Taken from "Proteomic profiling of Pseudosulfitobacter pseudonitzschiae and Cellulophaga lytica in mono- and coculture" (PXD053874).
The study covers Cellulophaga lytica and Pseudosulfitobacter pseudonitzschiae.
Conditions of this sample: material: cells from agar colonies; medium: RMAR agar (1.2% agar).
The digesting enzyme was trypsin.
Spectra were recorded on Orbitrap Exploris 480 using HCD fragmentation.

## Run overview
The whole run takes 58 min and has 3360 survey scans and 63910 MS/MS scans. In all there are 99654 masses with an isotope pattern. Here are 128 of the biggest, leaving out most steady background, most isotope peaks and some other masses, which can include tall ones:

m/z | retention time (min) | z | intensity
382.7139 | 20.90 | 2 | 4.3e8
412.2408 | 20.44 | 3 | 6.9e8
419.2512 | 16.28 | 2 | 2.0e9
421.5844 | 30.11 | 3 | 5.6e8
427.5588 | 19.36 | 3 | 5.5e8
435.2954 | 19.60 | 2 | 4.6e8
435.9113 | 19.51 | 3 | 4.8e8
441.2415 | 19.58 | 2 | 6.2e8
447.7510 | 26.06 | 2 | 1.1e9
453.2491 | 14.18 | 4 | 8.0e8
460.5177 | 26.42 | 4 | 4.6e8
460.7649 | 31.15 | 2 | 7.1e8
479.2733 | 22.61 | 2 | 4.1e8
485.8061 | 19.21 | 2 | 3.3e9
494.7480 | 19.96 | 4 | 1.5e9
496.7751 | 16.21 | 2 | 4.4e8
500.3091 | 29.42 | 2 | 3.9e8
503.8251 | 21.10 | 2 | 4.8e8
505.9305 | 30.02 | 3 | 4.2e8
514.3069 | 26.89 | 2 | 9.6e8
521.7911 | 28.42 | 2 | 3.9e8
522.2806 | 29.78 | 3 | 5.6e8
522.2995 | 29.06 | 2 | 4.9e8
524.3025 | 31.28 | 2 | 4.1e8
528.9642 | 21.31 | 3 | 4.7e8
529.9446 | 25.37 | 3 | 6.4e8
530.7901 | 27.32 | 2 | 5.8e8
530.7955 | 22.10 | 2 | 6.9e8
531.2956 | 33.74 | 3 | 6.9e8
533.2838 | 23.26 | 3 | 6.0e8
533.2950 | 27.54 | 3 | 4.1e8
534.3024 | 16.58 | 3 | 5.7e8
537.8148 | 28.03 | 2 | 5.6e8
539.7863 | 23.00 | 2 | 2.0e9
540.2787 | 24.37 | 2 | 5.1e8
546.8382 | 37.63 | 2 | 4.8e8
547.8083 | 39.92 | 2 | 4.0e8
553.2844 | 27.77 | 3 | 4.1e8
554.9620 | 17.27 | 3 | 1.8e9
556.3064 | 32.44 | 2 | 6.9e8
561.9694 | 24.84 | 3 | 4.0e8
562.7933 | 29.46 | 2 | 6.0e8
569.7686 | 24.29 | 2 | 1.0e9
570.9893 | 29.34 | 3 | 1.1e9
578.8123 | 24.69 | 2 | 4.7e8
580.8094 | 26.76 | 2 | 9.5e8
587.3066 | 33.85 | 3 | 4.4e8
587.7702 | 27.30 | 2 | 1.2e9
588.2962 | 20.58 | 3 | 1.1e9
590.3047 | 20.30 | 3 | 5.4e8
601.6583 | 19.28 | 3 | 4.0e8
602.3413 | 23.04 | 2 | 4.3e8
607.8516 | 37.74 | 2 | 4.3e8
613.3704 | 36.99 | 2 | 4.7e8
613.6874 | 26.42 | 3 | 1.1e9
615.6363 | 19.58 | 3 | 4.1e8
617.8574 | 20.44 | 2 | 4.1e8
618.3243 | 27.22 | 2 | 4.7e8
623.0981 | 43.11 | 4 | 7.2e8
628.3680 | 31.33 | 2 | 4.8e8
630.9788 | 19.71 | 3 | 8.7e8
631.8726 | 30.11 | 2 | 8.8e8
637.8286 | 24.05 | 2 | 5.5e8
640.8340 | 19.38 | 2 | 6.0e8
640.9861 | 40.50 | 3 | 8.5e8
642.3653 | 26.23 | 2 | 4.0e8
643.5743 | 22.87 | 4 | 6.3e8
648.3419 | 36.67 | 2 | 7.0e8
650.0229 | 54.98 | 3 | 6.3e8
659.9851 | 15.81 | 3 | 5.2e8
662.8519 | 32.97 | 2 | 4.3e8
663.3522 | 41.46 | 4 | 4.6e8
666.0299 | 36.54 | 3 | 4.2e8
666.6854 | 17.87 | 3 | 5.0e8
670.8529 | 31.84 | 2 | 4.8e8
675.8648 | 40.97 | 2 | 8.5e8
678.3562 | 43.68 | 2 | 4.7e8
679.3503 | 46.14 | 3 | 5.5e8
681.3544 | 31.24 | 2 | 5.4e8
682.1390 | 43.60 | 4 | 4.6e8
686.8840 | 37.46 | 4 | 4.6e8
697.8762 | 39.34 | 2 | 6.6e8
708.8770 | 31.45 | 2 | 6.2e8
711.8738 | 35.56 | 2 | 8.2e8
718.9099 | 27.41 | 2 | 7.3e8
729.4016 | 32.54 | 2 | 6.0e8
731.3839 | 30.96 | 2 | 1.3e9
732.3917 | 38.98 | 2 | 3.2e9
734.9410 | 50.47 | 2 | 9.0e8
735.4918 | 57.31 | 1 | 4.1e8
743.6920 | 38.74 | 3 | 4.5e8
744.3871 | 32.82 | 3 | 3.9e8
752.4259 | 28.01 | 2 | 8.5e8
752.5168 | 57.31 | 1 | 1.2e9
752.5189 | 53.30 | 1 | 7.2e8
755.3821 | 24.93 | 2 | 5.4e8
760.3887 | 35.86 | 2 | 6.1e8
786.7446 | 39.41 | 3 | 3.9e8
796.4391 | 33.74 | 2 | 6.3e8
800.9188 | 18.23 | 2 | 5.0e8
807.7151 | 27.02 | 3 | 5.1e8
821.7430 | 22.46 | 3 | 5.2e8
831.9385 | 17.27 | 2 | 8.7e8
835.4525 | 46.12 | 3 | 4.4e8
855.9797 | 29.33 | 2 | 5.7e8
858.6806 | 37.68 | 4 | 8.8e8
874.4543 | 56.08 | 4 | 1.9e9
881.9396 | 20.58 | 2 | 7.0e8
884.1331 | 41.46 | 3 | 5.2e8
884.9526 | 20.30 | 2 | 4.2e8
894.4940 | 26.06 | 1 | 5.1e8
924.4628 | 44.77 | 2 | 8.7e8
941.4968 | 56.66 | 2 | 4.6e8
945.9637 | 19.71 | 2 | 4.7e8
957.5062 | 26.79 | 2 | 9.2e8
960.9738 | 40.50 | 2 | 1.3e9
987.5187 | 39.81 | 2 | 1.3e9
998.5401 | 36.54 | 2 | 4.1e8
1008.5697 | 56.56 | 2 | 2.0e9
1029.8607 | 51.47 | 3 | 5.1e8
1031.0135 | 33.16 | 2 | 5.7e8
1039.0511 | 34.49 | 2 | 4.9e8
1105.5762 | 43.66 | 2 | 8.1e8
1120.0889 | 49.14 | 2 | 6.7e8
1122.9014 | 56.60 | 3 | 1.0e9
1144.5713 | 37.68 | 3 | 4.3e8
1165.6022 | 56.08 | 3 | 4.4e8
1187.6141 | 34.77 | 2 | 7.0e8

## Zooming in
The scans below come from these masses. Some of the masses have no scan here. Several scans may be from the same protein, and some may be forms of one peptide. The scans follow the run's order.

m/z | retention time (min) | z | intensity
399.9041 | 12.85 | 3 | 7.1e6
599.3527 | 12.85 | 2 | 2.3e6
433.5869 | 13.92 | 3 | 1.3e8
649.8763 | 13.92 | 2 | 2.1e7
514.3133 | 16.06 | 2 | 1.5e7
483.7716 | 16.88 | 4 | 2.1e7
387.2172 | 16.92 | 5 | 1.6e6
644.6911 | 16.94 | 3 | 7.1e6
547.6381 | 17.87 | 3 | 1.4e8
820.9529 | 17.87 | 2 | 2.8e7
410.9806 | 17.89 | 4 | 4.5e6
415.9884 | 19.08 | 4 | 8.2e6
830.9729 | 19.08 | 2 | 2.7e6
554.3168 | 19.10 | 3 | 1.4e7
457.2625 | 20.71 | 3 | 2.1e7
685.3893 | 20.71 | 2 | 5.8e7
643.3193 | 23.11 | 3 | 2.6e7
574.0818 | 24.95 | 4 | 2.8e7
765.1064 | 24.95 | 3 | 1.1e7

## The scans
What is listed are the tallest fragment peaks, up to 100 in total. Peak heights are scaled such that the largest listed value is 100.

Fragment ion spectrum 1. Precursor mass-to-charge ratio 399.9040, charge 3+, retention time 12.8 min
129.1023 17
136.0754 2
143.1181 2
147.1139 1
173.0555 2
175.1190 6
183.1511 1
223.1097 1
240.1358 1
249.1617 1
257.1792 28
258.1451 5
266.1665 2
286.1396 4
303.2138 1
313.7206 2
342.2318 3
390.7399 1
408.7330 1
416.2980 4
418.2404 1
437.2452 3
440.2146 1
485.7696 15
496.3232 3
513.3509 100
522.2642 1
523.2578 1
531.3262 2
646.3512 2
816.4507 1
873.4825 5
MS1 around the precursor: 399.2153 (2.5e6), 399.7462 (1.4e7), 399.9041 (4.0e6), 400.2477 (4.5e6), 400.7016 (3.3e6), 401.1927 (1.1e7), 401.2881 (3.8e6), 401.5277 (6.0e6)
Rank 1: VKPGGLDLKDR (high, 99%)
Marked peaks: 175.12 (y1), 266.17 (y4(2+)), 390.74 (b8(2+)), 408.73 (y7(2+)), 418.24 (y3), 437.25 (y8(2+)), 485.77 (y9(2+)), 531.33 (y4), 646.35 (y5), 816.45 (y7), 873.48 (y8)

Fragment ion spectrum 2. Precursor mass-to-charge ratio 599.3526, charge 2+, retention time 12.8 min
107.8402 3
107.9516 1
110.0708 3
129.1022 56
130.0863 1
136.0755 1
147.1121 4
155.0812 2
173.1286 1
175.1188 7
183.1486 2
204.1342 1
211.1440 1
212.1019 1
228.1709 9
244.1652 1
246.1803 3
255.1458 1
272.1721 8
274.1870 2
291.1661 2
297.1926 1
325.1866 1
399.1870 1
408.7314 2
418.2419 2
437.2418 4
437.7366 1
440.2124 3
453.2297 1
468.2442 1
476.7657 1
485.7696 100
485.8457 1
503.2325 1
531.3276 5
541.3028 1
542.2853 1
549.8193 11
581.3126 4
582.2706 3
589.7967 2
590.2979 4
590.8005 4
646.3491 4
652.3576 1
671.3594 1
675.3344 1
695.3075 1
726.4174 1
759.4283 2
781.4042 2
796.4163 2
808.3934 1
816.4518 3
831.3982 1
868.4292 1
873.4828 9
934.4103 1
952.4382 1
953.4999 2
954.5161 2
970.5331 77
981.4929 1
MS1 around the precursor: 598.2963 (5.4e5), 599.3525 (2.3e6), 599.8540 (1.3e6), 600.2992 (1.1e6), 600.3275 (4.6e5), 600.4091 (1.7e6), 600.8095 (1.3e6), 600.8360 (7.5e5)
Same neutral mass as scan 1, in a different charge state and at about the same time. Shared peaks include that scan's y3, y4, y5, y7, y7(2+), y8, y8(2+) and y9(2+).
Rank 1: VKPGGLDLKDR (high, 99%)
Marked peaks: 155.08 (internal-PG), 175.12 (y1), 211.14 (b2-NH3), 212.10 (internal-PGG), 228.17 (b2), 325.19 (b7-H2O(2+)), 408.73 (y7(2+)), 418.24 (y3), 437.24 (y8(2+)), 440.21 (internal-PGGLD), 476.77 (y9-H2O(2+)), 485.77 (y9(2+)), 531.33 (y4), 541.30 (y10-NH3(2+)), 549.82 (y10(2+)), 646.35 (y5), 759.43 (y6), 816.45 (y7), 873.48 (y8), 953.50 (y9-NH3), 970.53 (y9)

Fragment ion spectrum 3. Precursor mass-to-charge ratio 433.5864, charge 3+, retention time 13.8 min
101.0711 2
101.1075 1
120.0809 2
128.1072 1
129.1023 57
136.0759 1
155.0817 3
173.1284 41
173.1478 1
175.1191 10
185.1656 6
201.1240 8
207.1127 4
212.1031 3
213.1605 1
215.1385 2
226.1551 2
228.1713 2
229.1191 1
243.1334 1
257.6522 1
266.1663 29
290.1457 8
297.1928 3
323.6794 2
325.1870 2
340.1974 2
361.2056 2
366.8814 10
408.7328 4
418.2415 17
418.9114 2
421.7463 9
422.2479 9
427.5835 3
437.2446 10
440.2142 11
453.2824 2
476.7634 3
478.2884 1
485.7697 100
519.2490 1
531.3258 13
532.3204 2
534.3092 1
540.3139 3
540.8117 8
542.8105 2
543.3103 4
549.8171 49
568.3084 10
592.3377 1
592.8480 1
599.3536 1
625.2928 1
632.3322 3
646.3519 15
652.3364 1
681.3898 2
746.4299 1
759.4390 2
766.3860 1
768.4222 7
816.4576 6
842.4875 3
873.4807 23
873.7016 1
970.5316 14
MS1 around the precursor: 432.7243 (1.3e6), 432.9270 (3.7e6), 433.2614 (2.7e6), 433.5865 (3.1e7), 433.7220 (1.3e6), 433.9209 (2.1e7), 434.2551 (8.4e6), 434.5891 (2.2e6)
Compared with scan 2, the neutral mass is about 101.05 Da heavier. Recurring here: scan 2's y6, y7, y7(2+), y8, y8(2+), y9, y9(2+) and y10(2+).
Rank 1: TVKPGGLDLKDR (high, 99%)
Marked peaks: 101.11 (immonium K), 155.08 (internal-PG), 173.13 (a2), 175.12 (y1), 201.12 (b2), 212.10 (internal-PGG), 226.16 (internal-KP), 228.17 (internal-VK), 229.12 (internal-LD), 257.65 (y4-NH3(2+)), 266.17 (y4(2+)), 290.15 (y2), 323.68 (y5(2+)), 325.19 (internal-PGGL), 340.20 (internal-KPGG), 366.88 (y10(3+)), 408.73 (y7(2+)), 418.24 (y3), 427.58 (precursor-H2O(3+)), 437.24 (y8(2+)), 440.21 (internal-PGGLD), 476.76 (y9-H2O(2+)), 485.77 (y9(2+)), 531.33 (y4), 540.31 (b6), 540.81 (y10-H2O(2+)), 549.82 (y10(2+)), 599.35 (y11(2+)), 646.35 (y5), 759.44 (y6), 768.42 (b8), 816.46 (y7), 873.48 (y8), 970.53 (y9)

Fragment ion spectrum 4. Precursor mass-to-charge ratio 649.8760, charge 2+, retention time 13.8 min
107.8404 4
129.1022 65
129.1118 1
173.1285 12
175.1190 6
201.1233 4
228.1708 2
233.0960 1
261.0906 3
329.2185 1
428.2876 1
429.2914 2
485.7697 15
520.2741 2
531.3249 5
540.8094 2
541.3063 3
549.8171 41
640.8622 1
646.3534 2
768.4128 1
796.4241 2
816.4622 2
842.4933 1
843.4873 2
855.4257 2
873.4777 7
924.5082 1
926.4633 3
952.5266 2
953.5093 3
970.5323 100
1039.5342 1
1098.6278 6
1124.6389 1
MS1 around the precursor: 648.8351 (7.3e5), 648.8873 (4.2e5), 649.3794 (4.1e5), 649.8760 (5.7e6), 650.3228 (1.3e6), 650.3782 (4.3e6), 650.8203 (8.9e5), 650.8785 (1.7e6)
Same neutral mass as scan 3, at another charge and at about the same time. Shared peaks include that scan's y1, y4, y5, y7, y8, y9, y9(2+) and y10(2+).
Rank 1: TVKPGGLDLKDR (high, 99%)
Marked peaks: 129.11 (immonium R), 173.13 (a2), 175.12 (y1), 201.12 (b2), 228.17 (internal-VK), 329.22 (b3), 485.77 (y9(2+)), 531.32 (y4), 540.81 (y10-H2O(2+)), 541.31 (y10-NH3(2+)), 549.82 (y10(2+)), 646.35 (y5), 816.46 (y7), 873.48 (y8), 952.53 (y9-H2O), 953.51 (y9-NH3), 970.53 (y9), 1098.63 (y10), 1124.64 (b11)

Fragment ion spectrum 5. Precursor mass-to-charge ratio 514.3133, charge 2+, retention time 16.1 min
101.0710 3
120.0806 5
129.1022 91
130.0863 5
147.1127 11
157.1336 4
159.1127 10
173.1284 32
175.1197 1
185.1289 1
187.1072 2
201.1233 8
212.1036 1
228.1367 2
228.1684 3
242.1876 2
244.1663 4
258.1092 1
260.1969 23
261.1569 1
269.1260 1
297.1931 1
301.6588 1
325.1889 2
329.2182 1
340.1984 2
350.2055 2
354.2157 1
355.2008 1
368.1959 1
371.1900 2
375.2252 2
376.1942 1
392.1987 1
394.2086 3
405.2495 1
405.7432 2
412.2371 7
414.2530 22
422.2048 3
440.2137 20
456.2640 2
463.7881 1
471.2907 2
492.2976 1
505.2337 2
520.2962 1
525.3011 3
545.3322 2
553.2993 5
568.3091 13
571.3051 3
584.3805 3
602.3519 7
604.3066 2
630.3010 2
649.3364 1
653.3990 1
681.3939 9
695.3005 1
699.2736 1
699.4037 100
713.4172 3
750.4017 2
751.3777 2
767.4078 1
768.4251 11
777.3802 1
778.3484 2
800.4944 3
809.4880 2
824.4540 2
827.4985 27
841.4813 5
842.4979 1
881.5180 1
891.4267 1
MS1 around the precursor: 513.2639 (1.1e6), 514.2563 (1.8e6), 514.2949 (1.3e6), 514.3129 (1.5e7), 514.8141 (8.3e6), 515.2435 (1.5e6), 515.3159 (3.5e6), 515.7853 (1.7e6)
Against scan 3, the neutral mass is about 271.13 Da lighter. Recurring here: that scan's b2 and b8. Shifted by that mass: scan 3's y3 to 147.11 (y1 here), y4 to 260.20 (y2 here), y5 to 375.23 (y3 here), y7 to 545.33 (y5 here), y8 to 602.35 (y6 here).
Rank 1: TVKPGGLDLK (high, 99%)
Marked peaks: 129.10 (y1-H2O), 130.09 (y1-NH3), 147.11 (y1), 173.13 (a2), 201.12 (b2), 212.10 (internal-PGG), 228.17 (internal-VK), 242.19 (y2-H2O), 260.20 (y2), 325.19 (internal-PGGL), 329.22 (b3), 340.20 (internal-KPGG), 350.21 (y7(2+)), 375.23 (y3), 405.25 (y8-H2O(2+)), 405.74 (y8-NH3(2+)), 414.25 (y8(2+)), 440.21 (internal-PGGLD), 463.79 (y9(2+)), 545.33 (y5), 553.30 (internal-PGGLDL), 602.35 (y6), 653.40 (b7), 681.39 (y7-H2O), 699.40 (y7), 768.43 (b8), 809.49 (y8-H2O), 827.50 (y8)

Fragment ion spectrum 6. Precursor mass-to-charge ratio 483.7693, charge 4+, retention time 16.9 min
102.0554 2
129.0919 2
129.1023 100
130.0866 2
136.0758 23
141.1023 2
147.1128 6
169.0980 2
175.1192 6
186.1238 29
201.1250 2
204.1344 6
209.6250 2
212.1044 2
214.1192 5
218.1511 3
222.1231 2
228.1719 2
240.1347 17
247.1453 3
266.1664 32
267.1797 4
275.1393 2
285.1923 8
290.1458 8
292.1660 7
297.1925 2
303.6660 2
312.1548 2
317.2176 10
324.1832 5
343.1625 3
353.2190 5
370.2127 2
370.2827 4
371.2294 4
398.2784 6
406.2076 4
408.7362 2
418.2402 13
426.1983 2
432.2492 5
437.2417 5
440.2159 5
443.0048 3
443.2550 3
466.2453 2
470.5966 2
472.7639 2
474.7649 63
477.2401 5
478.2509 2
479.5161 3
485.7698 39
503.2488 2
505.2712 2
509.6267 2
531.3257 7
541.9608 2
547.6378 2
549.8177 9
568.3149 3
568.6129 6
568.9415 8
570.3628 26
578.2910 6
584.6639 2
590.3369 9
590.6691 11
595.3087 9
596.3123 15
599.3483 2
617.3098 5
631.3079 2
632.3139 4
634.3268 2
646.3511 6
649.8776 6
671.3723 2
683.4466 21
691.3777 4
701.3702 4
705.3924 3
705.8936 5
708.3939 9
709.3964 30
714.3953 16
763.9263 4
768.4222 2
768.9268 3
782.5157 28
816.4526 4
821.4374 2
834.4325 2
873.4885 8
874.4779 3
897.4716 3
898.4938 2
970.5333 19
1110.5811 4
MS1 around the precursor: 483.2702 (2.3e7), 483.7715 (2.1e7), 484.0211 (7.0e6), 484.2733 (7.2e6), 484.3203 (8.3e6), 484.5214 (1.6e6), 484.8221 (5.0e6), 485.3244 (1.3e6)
Relative to scan 4, the neutral mass is about 633.31 Da heavier. Recurring here: scan 4's y1, y4, y5, y7, y8, y9, y9(2+) and y10(2+). Shifted by that mass: that scan's b2 to 834.43 (b7 here).
Rank 1: YKNVETVKPGGLDLKDR (high, 99%)
Marked peaks: 102.06 (immonium E), 136.08 (immonium Y), 175.12 (y1), 209.63 (y3(2+)), 212.10 (internal-PGG), 266.17 (y4(2+)), 275.14 (b2-NH3), 290.15 (y2), 292.17 (b2), 324.18 (y9(3+)), 343.16 (internal-NVE), 406.21 (b3), 408.74 (y7(2+)), 418.24 (y3), 437.24 (y8(2+)), 440.22 (internal-PGGLD), 443.00 (y16(4+)), 443.26 (y16(4+) 13C), 472.76 (b8-H2O(2+)), 479.52 (precursor-NH3(4+)), 485.77 (y9(2+)), 505.27 (b4), 509.63 (y14(3+)), 531.33 (y4), 547.64 (y15(3+)), 549.82 (y10(2+)), 590.34 (y16(3+)), 590.67 (y16(3+) 13C), 599.35 (y11(2+)), 634.33 (b5), 646.35 (y5), 649.88 (y12(2+)), 701.37 (b13(2+)), 705.39 (y13-H2O(2+)), 705.89 (y13-NH3(2+)), 714.40 (y13(2+)), 763.93 (y14(2+)), 816.45 (y7), 834.43 (b7), 873.49 (y8), 970.53 (y9)
Probably co-isolated: GKVLPVGGIK (2+, m/z 484.32): 147.11 (y1), 186.12 (b2), 285.19 (b3), 317.22 (y3), 398.28 (b4), 570.36 (y6), 683.45 (y7), 782.52 (y8)

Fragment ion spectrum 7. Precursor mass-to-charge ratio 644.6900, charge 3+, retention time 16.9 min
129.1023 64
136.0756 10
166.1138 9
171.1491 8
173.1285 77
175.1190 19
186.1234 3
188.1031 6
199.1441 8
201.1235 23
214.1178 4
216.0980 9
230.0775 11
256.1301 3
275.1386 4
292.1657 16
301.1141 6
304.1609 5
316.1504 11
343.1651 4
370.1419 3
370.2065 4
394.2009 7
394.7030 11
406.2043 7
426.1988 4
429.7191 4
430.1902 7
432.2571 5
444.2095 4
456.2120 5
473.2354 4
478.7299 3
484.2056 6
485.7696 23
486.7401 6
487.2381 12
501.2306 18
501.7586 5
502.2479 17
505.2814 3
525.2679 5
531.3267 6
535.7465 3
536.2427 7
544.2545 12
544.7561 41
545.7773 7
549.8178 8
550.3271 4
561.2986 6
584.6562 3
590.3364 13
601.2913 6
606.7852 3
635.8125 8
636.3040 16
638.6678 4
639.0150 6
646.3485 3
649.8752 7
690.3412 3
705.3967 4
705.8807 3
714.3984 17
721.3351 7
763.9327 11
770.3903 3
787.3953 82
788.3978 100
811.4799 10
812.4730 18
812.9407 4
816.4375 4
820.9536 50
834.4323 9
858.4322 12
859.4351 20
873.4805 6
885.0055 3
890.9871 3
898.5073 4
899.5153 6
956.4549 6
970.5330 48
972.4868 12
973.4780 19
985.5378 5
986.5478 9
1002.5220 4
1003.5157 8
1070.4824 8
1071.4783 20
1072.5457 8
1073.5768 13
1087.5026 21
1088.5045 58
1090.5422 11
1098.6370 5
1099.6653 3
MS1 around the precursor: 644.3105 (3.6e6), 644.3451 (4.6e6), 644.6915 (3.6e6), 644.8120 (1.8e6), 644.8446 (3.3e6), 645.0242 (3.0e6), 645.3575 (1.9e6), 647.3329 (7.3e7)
The same neutral mass as scan 6, at another charge and at about the same time. Shared peaks include that scan's y8, y9, y9(2+), y10(2+), y12(2+), y13(2+), y14(2+) and y16(3+).
Rank 1: YKNVETVKPGGLDLKDR (high, 99%)
Marked peaks: 136.08 (immonium Y), 175.12 (y1), 275.14 (b2-NH3), 292.17 (b2), 444.21 (internal-NVET), 485.77 (y9(2+)), 505.28 (b4), 531.33 (y4), 549.82 (y10(2+)), 590.34 (y16(3+)), 639.02 (precursor-NH3(3+)), 646.35 (y5), 649.88 (y12(2+)), 705.40 (y13-H2O(2+)), 705.88 (y13-NH3(2+)), 714.40 (y13(2+)), 763.93 (y14(2+)), 820.95 (y15(2+)), 834.43 (b7), 873.48 (y8), 885.01 (y16(2+)), 970.53 (y9), 1098.64 (y10)

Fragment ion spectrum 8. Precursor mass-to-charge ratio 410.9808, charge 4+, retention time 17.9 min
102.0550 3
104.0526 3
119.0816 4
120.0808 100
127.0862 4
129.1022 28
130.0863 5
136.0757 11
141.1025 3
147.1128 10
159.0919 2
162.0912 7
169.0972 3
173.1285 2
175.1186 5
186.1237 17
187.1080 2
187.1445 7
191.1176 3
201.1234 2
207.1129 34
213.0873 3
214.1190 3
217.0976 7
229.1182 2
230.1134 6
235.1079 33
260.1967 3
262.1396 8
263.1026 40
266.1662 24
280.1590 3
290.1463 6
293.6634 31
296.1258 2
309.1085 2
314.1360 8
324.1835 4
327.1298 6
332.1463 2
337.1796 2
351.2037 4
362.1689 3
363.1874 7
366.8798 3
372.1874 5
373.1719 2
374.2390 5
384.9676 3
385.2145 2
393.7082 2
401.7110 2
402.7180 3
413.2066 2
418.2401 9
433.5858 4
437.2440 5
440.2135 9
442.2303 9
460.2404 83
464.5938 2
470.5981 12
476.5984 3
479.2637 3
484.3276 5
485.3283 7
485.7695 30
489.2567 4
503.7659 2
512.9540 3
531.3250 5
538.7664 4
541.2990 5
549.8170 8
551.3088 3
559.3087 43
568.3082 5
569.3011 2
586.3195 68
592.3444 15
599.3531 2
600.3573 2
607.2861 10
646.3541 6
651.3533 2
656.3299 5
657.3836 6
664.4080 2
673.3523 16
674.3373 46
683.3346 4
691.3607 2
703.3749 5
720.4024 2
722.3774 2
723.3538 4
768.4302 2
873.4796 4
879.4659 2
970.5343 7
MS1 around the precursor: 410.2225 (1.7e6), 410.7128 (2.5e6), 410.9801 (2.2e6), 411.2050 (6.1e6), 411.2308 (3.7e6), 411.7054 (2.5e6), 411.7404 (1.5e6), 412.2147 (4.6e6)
Compared with scan 6, this peptide measures about 291.15 Da lighter. Shared peaks include scan 6's y5, y8, y8(2+), y9, y9(2+), y9(3+), y10(2+) and y11(2+). Moved by the same mass: that scan's b4 to 214.12 (b2 here).
Rank 1: NVETVKPGGLDLKDR (high, 99%)
Marked peaks: 102.06 (immonium E), 175.12 (y1), 186.12 (a2), 214.12 (b2), 266.17 (y4(2+)), 290.15 (y2), 324.18 (y9(3+)), 366.88 (y10(3+)), 418.24 (y3), 433.59 (y12(3+)), 437.24 (y8(2+)), 476.60 (y13(3+)), 485.77 (y9(2+)), 531.33 (y4), 541.30 (y10-NH3(2+)), 549.82 (y10(2+)), 599.35 (y11(2+)), 646.35 (y5), 768.43 (b7), 873.48 (y8), 970.53 (y9)
Probably co-isolated: FDVPTDK (2+, m/z 411.20): 147.11 (y1), 262.14 (y2), 263.10 (b2), 362.17 (b3), 363.19 (y3), 460.24 (y4), 559.31 (y5), 674.34 (y6)

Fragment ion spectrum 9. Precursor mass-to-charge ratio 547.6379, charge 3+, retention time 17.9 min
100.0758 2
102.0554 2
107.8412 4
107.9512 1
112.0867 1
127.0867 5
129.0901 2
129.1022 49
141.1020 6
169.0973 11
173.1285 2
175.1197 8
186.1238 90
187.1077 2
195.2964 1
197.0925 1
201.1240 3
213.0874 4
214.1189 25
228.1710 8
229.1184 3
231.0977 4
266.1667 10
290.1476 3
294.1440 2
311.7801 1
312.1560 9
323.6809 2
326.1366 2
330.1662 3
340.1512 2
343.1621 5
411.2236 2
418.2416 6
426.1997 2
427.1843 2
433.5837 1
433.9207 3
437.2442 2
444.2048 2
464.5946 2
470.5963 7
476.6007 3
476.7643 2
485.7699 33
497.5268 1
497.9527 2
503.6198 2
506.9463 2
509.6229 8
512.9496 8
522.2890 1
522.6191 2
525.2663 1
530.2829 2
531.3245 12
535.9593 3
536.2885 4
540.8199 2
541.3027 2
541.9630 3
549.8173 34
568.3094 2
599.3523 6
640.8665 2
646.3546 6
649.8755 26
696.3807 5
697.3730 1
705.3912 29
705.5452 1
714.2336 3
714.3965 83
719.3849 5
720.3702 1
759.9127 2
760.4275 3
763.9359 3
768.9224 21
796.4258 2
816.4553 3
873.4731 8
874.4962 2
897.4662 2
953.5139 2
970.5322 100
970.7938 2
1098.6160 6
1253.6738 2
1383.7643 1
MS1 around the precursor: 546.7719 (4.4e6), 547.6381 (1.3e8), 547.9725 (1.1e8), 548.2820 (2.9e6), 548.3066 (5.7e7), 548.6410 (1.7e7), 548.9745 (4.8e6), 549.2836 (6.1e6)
The same neutral mass as scan 8, in a different charge state and at about the same time. Recurring here: scan 8's y8, y8(2+), y9, y9(2+), y10(2+), y11(2+), y12(3+) and y13(3+).
Rank 1: NVETVKPGGLDLKDR (high, 99%)
Marked peaks: 102.06 (immonium E), 112.09 (immonium R-NH3), 173.13 (internal-TV-CO), 175.12 (y1), 186.12 (a2), 197.09 (b2-NH3), 201.12 (internal-TV), 213.09 (internal-ET-H2O), 214.12 (b2), 228.17 (internal-VK), 229.12 (internal-VE), 231.10 (internal-ET), 266.17 (y4(2+)), 290.15 (y2), 312.16 (internal-VET-H2O), 323.68 (y5(2+)), 326.14 (b3-NH3), 330.17 (internal-VET), 343.16 (b3), 418.24 (y3), 426.20 (b4-H2O), 427.18 (b4-NH3), 433.58 (y12(3+)), 437.24 (y8(2+)), 444.20 (b4), 476.60 (y13(3+)), 476.76 (y9-H2O(2+)), 485.77 (y9(2+)), 509.62 (y14(3+)), 525.27 (b5-H2O), 531.32 (y4), 541.30 (y10-NH3(2+)), 541.96 (precursor-NH3(3+)), 549.82 (y10(2+)), 599.35 (y11(2+)), 640.87 (y12-H2O(2+)), 646.35 (y5), 649.88 (y12(2+)), 705.39 (y13-H2O(2+)), 714.40 (y13(2+)), 763.94 (y14(2+)), 816.46 (y7), 873.47 (y8), 953.51 (y9-NH3), 970.53 (y9)

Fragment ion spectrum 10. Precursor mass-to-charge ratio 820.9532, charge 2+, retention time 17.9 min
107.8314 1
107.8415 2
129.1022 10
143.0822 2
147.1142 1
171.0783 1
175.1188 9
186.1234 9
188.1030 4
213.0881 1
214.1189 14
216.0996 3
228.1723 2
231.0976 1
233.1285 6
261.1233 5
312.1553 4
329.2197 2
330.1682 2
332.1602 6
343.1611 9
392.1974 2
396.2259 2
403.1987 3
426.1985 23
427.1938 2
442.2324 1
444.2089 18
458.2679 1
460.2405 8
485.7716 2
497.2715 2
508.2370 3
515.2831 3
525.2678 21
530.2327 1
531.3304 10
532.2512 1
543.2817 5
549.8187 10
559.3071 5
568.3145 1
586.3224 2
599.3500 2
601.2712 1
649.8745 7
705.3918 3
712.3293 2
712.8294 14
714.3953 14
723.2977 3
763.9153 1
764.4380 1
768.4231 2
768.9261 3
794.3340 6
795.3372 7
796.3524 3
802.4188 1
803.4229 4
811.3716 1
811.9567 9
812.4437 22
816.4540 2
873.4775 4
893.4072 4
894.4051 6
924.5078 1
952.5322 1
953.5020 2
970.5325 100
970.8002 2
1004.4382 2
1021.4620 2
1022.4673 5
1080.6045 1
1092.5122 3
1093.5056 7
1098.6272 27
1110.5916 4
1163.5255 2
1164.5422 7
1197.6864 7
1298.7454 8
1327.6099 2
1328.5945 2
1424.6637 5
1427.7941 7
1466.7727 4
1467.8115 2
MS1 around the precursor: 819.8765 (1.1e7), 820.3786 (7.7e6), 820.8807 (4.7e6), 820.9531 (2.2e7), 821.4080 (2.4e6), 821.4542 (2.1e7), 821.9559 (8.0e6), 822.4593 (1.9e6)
Same neutral mass as scan 9, in a different charge state and at about the same time. Shared peaks include that scan's y7, y8, y9, y9(2+), y10(2+), y11(2+), y12(2+) and y13(2+).
Rank 1: NVETVKPGGLDLKDR (high, 99%)
Marked peaks: 175.12 (y1), 186.12 (a2), 213.09 (internal-ET-H2O), 214.12 (b2), 228.17 (internal-VK), 231.10 (internal-ET), 312.16 (internal-VET-H2O), 329.22 (internal-TVK), 330.17 (internal-VET), 343.16 (b3), 426.20 (b4-H2O), 444.21 (b4), 485.77 (y9(2+)), 515.28 (a5), 525.27 (b5-H2O), 531.33 (y4), 543.28 (b5), 549.82 (y10(2+)), 599.35 (y11(2+)), 649.87 (y12(2+)), 705.39 (y13-H2O(2+)), 714.40 (y13(2+)), 768.42 (b7), 811.96 (precursor-H2O(2+)), 812.44 (precursor-NH3(2+)), 816.45 (y7), 873.48 (y8), 952.53 (y9-H2O), 953.50 (y9-NH3), 970.53 (y9), 1080.60 (y10-H2O), 1098.63 (y10), 1110.59 (b11), 1197.69 (y11), 1298.75 (y12), 1427.79 (y13), 1466.77 (b14)

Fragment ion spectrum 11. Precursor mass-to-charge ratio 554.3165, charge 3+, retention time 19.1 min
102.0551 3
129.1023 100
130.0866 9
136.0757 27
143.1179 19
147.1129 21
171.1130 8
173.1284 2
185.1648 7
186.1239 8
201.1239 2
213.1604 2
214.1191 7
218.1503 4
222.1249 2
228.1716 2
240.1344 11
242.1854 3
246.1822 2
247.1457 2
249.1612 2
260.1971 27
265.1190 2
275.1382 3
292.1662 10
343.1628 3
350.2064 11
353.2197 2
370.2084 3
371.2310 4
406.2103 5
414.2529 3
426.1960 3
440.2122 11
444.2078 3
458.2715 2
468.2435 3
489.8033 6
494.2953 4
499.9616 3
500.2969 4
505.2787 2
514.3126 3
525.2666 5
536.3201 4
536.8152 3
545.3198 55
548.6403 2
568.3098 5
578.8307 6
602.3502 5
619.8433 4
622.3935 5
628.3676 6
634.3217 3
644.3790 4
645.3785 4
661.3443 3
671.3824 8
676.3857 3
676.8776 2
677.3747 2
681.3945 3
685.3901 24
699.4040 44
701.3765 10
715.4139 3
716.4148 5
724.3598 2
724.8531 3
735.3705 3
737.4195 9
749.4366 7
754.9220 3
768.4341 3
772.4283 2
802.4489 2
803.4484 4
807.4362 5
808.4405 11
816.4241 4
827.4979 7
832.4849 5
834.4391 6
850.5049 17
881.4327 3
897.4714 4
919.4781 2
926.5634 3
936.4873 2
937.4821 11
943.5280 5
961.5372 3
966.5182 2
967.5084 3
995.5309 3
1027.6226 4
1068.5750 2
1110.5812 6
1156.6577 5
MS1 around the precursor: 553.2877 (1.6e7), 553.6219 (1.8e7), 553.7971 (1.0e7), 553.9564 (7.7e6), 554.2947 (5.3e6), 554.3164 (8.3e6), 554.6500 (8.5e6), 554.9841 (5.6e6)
Against scan 6, the neutral mass is about 271.12 Da lighter. Shared peaks include that scan's b2, b3, b4, b5, b7 and b13(2+). Shifted by that mass, divided by the ion's charge: scan 6's y9 to 699.40 (y7 here), y9(2+) to 350.21 (y7(2+) here), y10(2+) to 414.25 (y8(2+) here), y12(2+) to 514.31 (y10(2+) here), y13(2+) to 578.83 (y11(2+) here).
Rank 1: YKNVETVKPGGLDLK (high, 99%)
Marked peaks: 102.06 (immonium E), 129.10 (y1-H2O), 130.09 (y1-NH3), 136.08 (immonium Y), 143.12 (internal-GL-CO), 147.11 (y1), 171.11 (internal-GL), 173.13 (internal-TV-CO), 186.12 (internal-NV-CO), 201.12 (internal-TV), 214.12 (internal-NV), 228.17 (internal-VK), 242.19 (y2-H2O), 260.20 (y2), 275.14 (b2-NH3), 292.17 (b2), 343.16 (internal-NVE), 350.21 (y7(2+)), 406.21 (b3), 414.25 (y8(2+)), 440.21 (internal-PGGLD), 444.21 (internal-NVET), 499.96 (y14(3+)), 500.30 (y14(3+) 13C), 505.28 (b4), 514.31 (y10(2+)), 548.64 (precursor-NH3(3+)), 578.83 (y11(2+)), 602.35 (y6), 628.37 (y12(2+)), 634.32 (b5), 676.39 (y13-H2O(2+)), 676.88 (y13-NH3(2+)), 677.37 (y13-NH3(2+) 13C), 681.39 (y7-H2O), 685.39 (y13(2+)), 699.40 (y7), 701.38 (b13(2+)), 735.37 (b6), 749.44 (y14(2+)), 816.42 (b7-H2O), 827.50 (y8), 834.44 (b7), 926.56 (y9), 1027.62 (y10), 1156.66 (y11)

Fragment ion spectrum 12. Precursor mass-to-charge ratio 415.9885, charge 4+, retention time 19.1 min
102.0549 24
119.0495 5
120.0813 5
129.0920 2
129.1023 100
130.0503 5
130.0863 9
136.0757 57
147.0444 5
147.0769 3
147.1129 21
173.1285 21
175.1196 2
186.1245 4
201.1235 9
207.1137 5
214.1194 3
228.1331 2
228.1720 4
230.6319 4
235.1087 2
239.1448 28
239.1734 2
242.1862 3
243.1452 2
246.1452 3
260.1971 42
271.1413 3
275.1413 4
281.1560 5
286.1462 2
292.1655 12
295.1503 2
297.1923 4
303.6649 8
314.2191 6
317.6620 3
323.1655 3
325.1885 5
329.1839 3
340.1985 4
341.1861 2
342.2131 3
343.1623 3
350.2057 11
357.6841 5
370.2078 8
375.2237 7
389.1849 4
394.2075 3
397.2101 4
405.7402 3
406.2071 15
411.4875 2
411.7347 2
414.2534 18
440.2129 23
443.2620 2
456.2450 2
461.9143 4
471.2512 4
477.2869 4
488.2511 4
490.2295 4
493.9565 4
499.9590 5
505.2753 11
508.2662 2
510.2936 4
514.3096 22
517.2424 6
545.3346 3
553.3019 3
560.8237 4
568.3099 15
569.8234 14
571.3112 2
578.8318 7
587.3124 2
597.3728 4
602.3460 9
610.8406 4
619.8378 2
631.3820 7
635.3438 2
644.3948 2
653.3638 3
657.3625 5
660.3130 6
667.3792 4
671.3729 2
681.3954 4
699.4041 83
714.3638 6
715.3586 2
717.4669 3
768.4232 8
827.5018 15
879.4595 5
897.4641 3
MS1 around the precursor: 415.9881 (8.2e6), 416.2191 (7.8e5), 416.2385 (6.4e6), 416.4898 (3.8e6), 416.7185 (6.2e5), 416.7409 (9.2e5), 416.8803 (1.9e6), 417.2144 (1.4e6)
The same neutral mass as scan 11, in a different charge state and at about the same time. The peaks in common include scan 11's y6, y7, y7(2+), y8, y8(2+), y10(2+), y11(2+) and y14(3+).
Rank 1: YKNVETVKPGGLDLK (high, 99%)
Marked peaks: 102.05 (immonium E), 129.10 (y1-H2O), 130.09 (y1-NH3), 136.08 (immonium Y), 147.11 (y1), 173.13 (internal-TV-CO), 186.12 (internal-NV-CO), 201.12 (internal-TV), 214.12 (internal-NV), 228.13 (internal-GGL), 228.17 (internal-VK), 242.19 (y2-H2O), 243.15 (internal-KN), 260.20 (y2), 275.14 (b2-NH3), 292.17 (b2), 317.66 (b5(2+)), 325.19 (internal-PGGL), 340.20 (internal-KPGG), 342.21 (internal-KNV), 343.16 (internal-NVE), 350.21 (y7(2+)), 375.22 (y3), 389.18 (b3-NH3), 405.74 (y8-NH3(2+)), 406.21 (b3), 411.49 (precursor-H2O(4+)), 411.73 (precursor-NH3(4+)), 414.25 (y8(2+)), 440.21 (internal-PGGLD), 488.25 (b4-NH3), 499.96 (y14(3+)), 505.28 (b4), 514.31 (y10(2+)), 545.33 (y5), 553.30 (internal-PGGLDL), 569.82 (y11-H2O(2+)), 578.83 (y11(2+)), 587.31 (b11(2+)), 602.35 (y6), 635.34 (b12-NH3(2+)), 681.40 (y7-H2O), 699.40 (y7), 827.50 (y8)

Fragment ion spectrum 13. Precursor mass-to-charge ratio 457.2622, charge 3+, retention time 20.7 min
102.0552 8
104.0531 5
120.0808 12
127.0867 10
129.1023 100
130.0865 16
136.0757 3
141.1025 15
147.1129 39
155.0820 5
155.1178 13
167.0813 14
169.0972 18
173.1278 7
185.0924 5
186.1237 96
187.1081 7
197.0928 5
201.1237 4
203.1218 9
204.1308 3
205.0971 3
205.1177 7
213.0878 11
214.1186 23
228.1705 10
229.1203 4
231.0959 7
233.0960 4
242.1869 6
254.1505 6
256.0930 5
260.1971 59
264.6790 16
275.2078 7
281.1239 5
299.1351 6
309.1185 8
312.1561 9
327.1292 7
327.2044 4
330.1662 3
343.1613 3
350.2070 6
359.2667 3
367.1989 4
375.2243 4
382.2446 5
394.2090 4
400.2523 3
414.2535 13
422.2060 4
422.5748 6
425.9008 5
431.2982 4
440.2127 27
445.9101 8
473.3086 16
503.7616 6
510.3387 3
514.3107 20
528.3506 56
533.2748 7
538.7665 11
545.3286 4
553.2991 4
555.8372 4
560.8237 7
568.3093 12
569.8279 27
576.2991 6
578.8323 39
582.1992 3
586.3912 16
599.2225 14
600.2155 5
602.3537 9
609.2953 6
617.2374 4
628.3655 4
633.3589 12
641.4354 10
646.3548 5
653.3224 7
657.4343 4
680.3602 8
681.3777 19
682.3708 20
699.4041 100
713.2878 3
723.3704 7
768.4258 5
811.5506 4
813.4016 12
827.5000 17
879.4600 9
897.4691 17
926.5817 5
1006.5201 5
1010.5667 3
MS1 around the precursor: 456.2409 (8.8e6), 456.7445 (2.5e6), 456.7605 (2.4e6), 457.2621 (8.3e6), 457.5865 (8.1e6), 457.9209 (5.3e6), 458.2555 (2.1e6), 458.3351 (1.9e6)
Against scan 10, the neutral mass is about 271.13 Da lighter. The peaks in common include that scan's b2, b3 and b7. Moved by the same mass, divided by the ion's charge: that scan's y4 to 260.20 (y2 here), y7 to 545.33 (y5 here), y8 to 602.35 (y6 here), y9 to 699.40 (y7 here), y9(2+) to 350.21 (y7(2+) here).
Rank 1: NVETVKPGGLDLK (high, 99%)
Marked peaks: 102.06 (immonium E), 127.09 (internal-PG-CO), 129.10 (y1-H2O), 130.09 (y1-NH3), 147.11 (y1), 155.08 (internal-PG), 173.13 (internal-TV-CO), 186.12 (a2), 197.09 (b2-NH3), 201.12 (internal-TV), 213.09 (internal-ET-H2O), 214.12 (b2), 228.17 (internal-VK), 229.12 (internal-VE), 231.10 (internal-ET), 242.19 (y2-H2O), 260.20 (y2), 312.16 (internal-VET-H2O), 330.17 (internal-VET), 343.16 (b3), 350.21 (y7(2+)), 375.22 (y3), 382.24 (internal-VKPG), 414.25 (y8(2+)), 440.21 (internal-PGGLD), 514.31 (y10(2+)), 545.33 (y5), 553.30 (internal-PGGLDL), 569.83 (y11-H2O(2+)), 578.83 (y11(2+)), 602.35 (y6), 628.37 (y12(2+)), 682.37 (y7-NH3), 699.40 (y7), 768.43 (b7), 827.50 (y8)
Probably co-isolated: EMANNGLIPGVKK (3+, m/z 457.59): 275.21 (y2), 431.30 (y4), 528.35 (y5), 617.24 (b6), 641.44 (y6)

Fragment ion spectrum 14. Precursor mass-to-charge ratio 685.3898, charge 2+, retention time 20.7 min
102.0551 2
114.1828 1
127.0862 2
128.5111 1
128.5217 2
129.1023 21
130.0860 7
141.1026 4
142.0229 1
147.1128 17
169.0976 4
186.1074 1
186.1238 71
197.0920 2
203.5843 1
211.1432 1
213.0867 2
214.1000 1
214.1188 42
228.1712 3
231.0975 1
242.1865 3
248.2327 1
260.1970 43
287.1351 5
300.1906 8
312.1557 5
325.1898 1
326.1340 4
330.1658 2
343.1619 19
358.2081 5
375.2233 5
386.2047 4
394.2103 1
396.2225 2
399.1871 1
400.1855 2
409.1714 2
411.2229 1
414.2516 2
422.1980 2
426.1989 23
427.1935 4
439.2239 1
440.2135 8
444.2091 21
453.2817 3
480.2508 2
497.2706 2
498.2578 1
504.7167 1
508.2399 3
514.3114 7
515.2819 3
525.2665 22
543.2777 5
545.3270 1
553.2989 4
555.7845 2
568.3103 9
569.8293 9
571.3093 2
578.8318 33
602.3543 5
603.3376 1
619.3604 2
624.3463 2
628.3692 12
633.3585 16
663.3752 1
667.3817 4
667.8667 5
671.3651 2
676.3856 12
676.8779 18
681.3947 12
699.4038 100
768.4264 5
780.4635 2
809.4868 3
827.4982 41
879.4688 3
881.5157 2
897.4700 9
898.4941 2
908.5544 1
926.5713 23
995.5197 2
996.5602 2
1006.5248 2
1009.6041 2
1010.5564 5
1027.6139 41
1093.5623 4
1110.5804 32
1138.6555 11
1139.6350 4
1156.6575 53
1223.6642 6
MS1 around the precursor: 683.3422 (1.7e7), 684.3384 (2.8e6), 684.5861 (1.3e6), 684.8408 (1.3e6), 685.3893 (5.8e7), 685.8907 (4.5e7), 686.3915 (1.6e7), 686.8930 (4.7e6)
Same neutral mass as scan 13, at another charge and at about the same time. Recurring here: scan 13's y5, y6, y7, y8, y8(2+), y10(2+), y11(2+) and y12(2+).
Rank 1: NVETVKPGGLDLK (high, 99%)
Marked peaks: 102.06 (immonium E), 129.10 (y1-H2O), 130.09 (y1-NH3), 147.11 (y1), 186.12 (a2), 197.09 (b2-NH3), 213.09 (internal-ET-H2O), 214.12 (b2), 228.17 (internal-VK), 231.10 (internal-ET), 242.19 (y2-H2O), 260.20 (y2), 312.16 (internal-VET-H2O), 325.19 (internal-PGGL), 326.13 (b3-NH3), 330.17 (internal-VET), 343.16 (b3), 375.22 (y3), 414.25 (y8(2+)), 426.20 (b4-H2O), 440.21 (internal-PGGLD), 444.21 (b4), 514.31 (y10(2+)), 515.28 (a5), 525.27 (b5-H2O), 543.28 (b5), 545.33 (y5), 553.30 (internal-PGGLDL), 569.83 (y11-H2O(2+)), 578.83 (y11(2+)), 602.35 (y6), 619.36 (y12-H2O(2+)), 628.37 (y12(2+)), 676.39 (precursor-H2O(2+)), 676.88 (precursor-NH3(2+)), 681.39 (y7-H2O), 699.40 (y7), 768.43 (b7), 809.49 (y8-H2O), 827.50 (y8), 908.55 (y9-H2O), 926.57 (y9), 1009.60 (y10-H2O), 1027.61 (y10), 1093.56 (b11-NH3), 1110.58 (b11), 1138.66 (y11-H2O), 1139.64 (y11-NH3), 1156.66 (y11), 1223.66 (b12)

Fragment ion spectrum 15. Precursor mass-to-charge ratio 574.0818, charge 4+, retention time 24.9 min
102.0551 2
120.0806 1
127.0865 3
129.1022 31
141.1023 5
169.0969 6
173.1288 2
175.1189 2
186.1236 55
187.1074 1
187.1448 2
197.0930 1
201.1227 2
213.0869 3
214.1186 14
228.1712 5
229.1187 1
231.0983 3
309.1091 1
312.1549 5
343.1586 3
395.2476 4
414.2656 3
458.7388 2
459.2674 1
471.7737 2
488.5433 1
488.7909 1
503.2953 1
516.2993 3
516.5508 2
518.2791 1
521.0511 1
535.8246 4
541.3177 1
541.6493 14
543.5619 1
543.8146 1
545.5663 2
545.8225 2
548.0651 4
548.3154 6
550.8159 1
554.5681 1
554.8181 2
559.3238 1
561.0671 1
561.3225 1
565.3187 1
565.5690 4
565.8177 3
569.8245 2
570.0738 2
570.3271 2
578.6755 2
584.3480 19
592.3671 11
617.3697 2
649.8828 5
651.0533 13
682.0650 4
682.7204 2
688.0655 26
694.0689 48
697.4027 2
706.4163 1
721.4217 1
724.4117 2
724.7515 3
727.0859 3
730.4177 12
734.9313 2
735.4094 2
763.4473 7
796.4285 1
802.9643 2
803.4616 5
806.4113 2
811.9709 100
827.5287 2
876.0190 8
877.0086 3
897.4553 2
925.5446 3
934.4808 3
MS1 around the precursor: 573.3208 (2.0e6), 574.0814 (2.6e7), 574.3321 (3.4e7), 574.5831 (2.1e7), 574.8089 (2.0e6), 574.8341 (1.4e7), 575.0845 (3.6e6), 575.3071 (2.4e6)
Against scan 8, this peptide measures about 652.40 Da heavier. Shared peaks include scan 8's b2 and y1. Shifted by that mass, divided by the ion's charge: scan 8's y4(2+) to 592.37 (y10(2+) here), y8(2+) to 763.45 (y14(2+) here), y9(2+) to 811.97 (y15(2+) here), y9(3+) to 541.65 (y15(3+) here), y10(2+) to 876.02 (y16(2+) here).
Rank 1: NVETVKPGGLDLKDRLVGVQR (high, 99%)
Marked peaks: 102.06 (immonium E), 173.13 (internal-TV-CO), 175.12 (y1), 186.12 (a2), 197.09 (b2-NH3), 201.12 (internal-TV), 213.09 (internal-ET-H2O), 214.12 (b2), 228.17 (internal-VK), 229.12 (internal-VE), 231.10 (internal-ET), 343.16 (b3), 395.25 (y10(3+)), 414.27 (y7(2+)), 459.27 (y4), 471.77 (y8(2+)), 488.54 (y18(4+)), 488.79 (y18(4+) 13C), 535.82 (y9(2+)), 541.65 (y15(3+)), 545.57 (y20(4+)), 569.82 (precursor-NH3(4+)), 570.07 (precursor-NH3(4+) 13C), 570.33 (precursor-NH3(4+) 13C2), 584.35 (y16(3+)), 592.37 (y10(2+)), 617.37 (y17(3+)), 649.88 (y11(2+)), 651.05 (y18(3+)), 694.07 (y19(3+)), 706.42 (y12(2+)), 727.09 (y20(3+)), 734.93 (y13(2+)), 763.45 (y14(2+)), 802.96 (y15-H2O(2+)), 803.46 (y15-NH3(2+)), 811.97 (y15(2+)), 827.53 (y7), 876.02 (y16(2+)), 925.54 (y17(2+))

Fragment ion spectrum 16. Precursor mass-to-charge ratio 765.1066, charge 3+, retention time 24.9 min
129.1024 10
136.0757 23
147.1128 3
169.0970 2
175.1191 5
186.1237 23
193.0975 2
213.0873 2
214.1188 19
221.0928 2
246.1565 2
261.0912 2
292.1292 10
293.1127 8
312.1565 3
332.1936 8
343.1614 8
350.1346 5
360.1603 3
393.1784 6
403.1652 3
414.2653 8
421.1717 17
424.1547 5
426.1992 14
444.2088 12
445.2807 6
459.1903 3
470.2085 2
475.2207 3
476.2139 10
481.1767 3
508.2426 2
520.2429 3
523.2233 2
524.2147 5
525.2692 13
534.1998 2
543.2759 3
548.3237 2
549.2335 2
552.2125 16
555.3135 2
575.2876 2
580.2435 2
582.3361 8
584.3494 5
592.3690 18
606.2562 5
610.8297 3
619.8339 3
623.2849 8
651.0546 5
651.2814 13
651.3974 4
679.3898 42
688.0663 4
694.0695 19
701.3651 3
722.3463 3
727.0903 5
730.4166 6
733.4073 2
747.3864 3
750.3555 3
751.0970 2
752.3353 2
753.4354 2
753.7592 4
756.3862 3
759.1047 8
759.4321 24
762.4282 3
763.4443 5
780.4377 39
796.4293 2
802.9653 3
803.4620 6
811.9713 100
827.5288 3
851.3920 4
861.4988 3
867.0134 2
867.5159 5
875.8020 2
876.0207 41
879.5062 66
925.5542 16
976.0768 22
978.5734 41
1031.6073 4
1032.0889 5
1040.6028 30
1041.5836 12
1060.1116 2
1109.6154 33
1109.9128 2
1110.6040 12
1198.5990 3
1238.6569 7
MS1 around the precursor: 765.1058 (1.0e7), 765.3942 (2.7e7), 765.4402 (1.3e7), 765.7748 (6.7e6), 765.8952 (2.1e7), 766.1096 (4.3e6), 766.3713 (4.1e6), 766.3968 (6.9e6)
Same neutral mass as scan 15, in a different charge state and at about the same time. The peaks in common include scan 15's y10(2+), y14(2+), y15(2+), y16(2+), y17(2+), y18(3+), y19(3+) and y20(3+).
Rank 1: NVETVKPGGLDLKDRLVGVQR (fairly high, 90%)
Marked peaks: 175.12 (y1), 186.12 (a2), 214.12 (b2), 343.16 (b3), 414.27 (y7(2+)), 426.20 (b4-H2O), 444.21 (b4), 525.27 (b5-H2O), 543.28 (b5), 592.37 (y10(2+)), 651.05 (y18(3+)), 694.07 (y19(3+)), 727.09 (y20(3+)), 759.10 (precursor-H2O(3+)), 759.43 (precursor-NH3(3+)), 763.44 (y14(2+)), 802.97 (y15-H2O(2+)), 803.46 (y15-NH3(2+)), 811.97 (y15(2+)), 827.53 (y7), 867.01 (y16-H2O(2+)), 876.02 (y16(2+)), 925.55 (y17(2+)), 976.08 (y18(2+)), 1032.09 (y19-NH3(2+)), 1040.60 (y19(2+))
Probably co-isolated: AGYEMVVTPHIGQK (2+, m/z 765.39): 147.11 (y1), 292.13 (b3), 332.19 (y3), 421.17 (b4), 445.28 (y4), 552.21 (b5), 582.34 (y5), 651.28 (b6), 679.39 (y6), 780.44 (y7), 851.39 (b8), 879.51 (y8), 978.57 (y9), 1109.62 (y10), 1198.60 (b11), 1238.66 (y11)

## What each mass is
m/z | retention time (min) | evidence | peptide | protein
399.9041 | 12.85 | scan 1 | VKPGGLDLKDR | rpsE
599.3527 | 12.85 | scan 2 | VKPGGLDLKDR | rpsE
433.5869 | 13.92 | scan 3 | TVKPGGLDLKDR | rpsE
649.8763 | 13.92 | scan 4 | TVKPGGLDLKDR | rpsE
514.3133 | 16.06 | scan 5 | TVKPGGLDLK | rpsE
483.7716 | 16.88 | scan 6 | YKNVETVKPGGLDLKDR | rpsE
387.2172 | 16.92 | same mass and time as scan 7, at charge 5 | YKNVETVKPGGLDLKDR | rpsE
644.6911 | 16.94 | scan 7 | YKNVETVKPGGLDLKDR | rpsE
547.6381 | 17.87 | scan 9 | NVETVKPGGLDLKDR | rpsE
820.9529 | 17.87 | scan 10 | NVETVKPGGLDLKDR | rpsE
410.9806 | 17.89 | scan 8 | NVETVKPGGLDLKDR | rpsE
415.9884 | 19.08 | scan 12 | YKNVETVKPGGLDLK | rpsE
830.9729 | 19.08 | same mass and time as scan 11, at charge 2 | YKNVETVKPGGLDLK | rpsE
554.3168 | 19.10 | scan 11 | YKNVETVKPGGLDLK | rpsE
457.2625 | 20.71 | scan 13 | NVETVKPGGLDLK | rpsE
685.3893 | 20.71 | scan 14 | NVETVKPGGLDLK | rpsE
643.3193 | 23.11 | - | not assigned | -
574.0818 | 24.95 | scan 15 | NVETVKPGGLDLKDRLVGVQR | rpsE
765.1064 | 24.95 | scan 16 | NVETVKPGGLDLKDRLVGVQR | rpsE

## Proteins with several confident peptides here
- Scans 1, 2, 3, 4, 5, 6, 7, 8, 9, 10, 11, 12, 13, 14, 15 and 16: 8 peptides of Small ribosomal subunit protein uS5 (rpsE, F0RF09). These scans cover residues 5-27 of its 174 residues.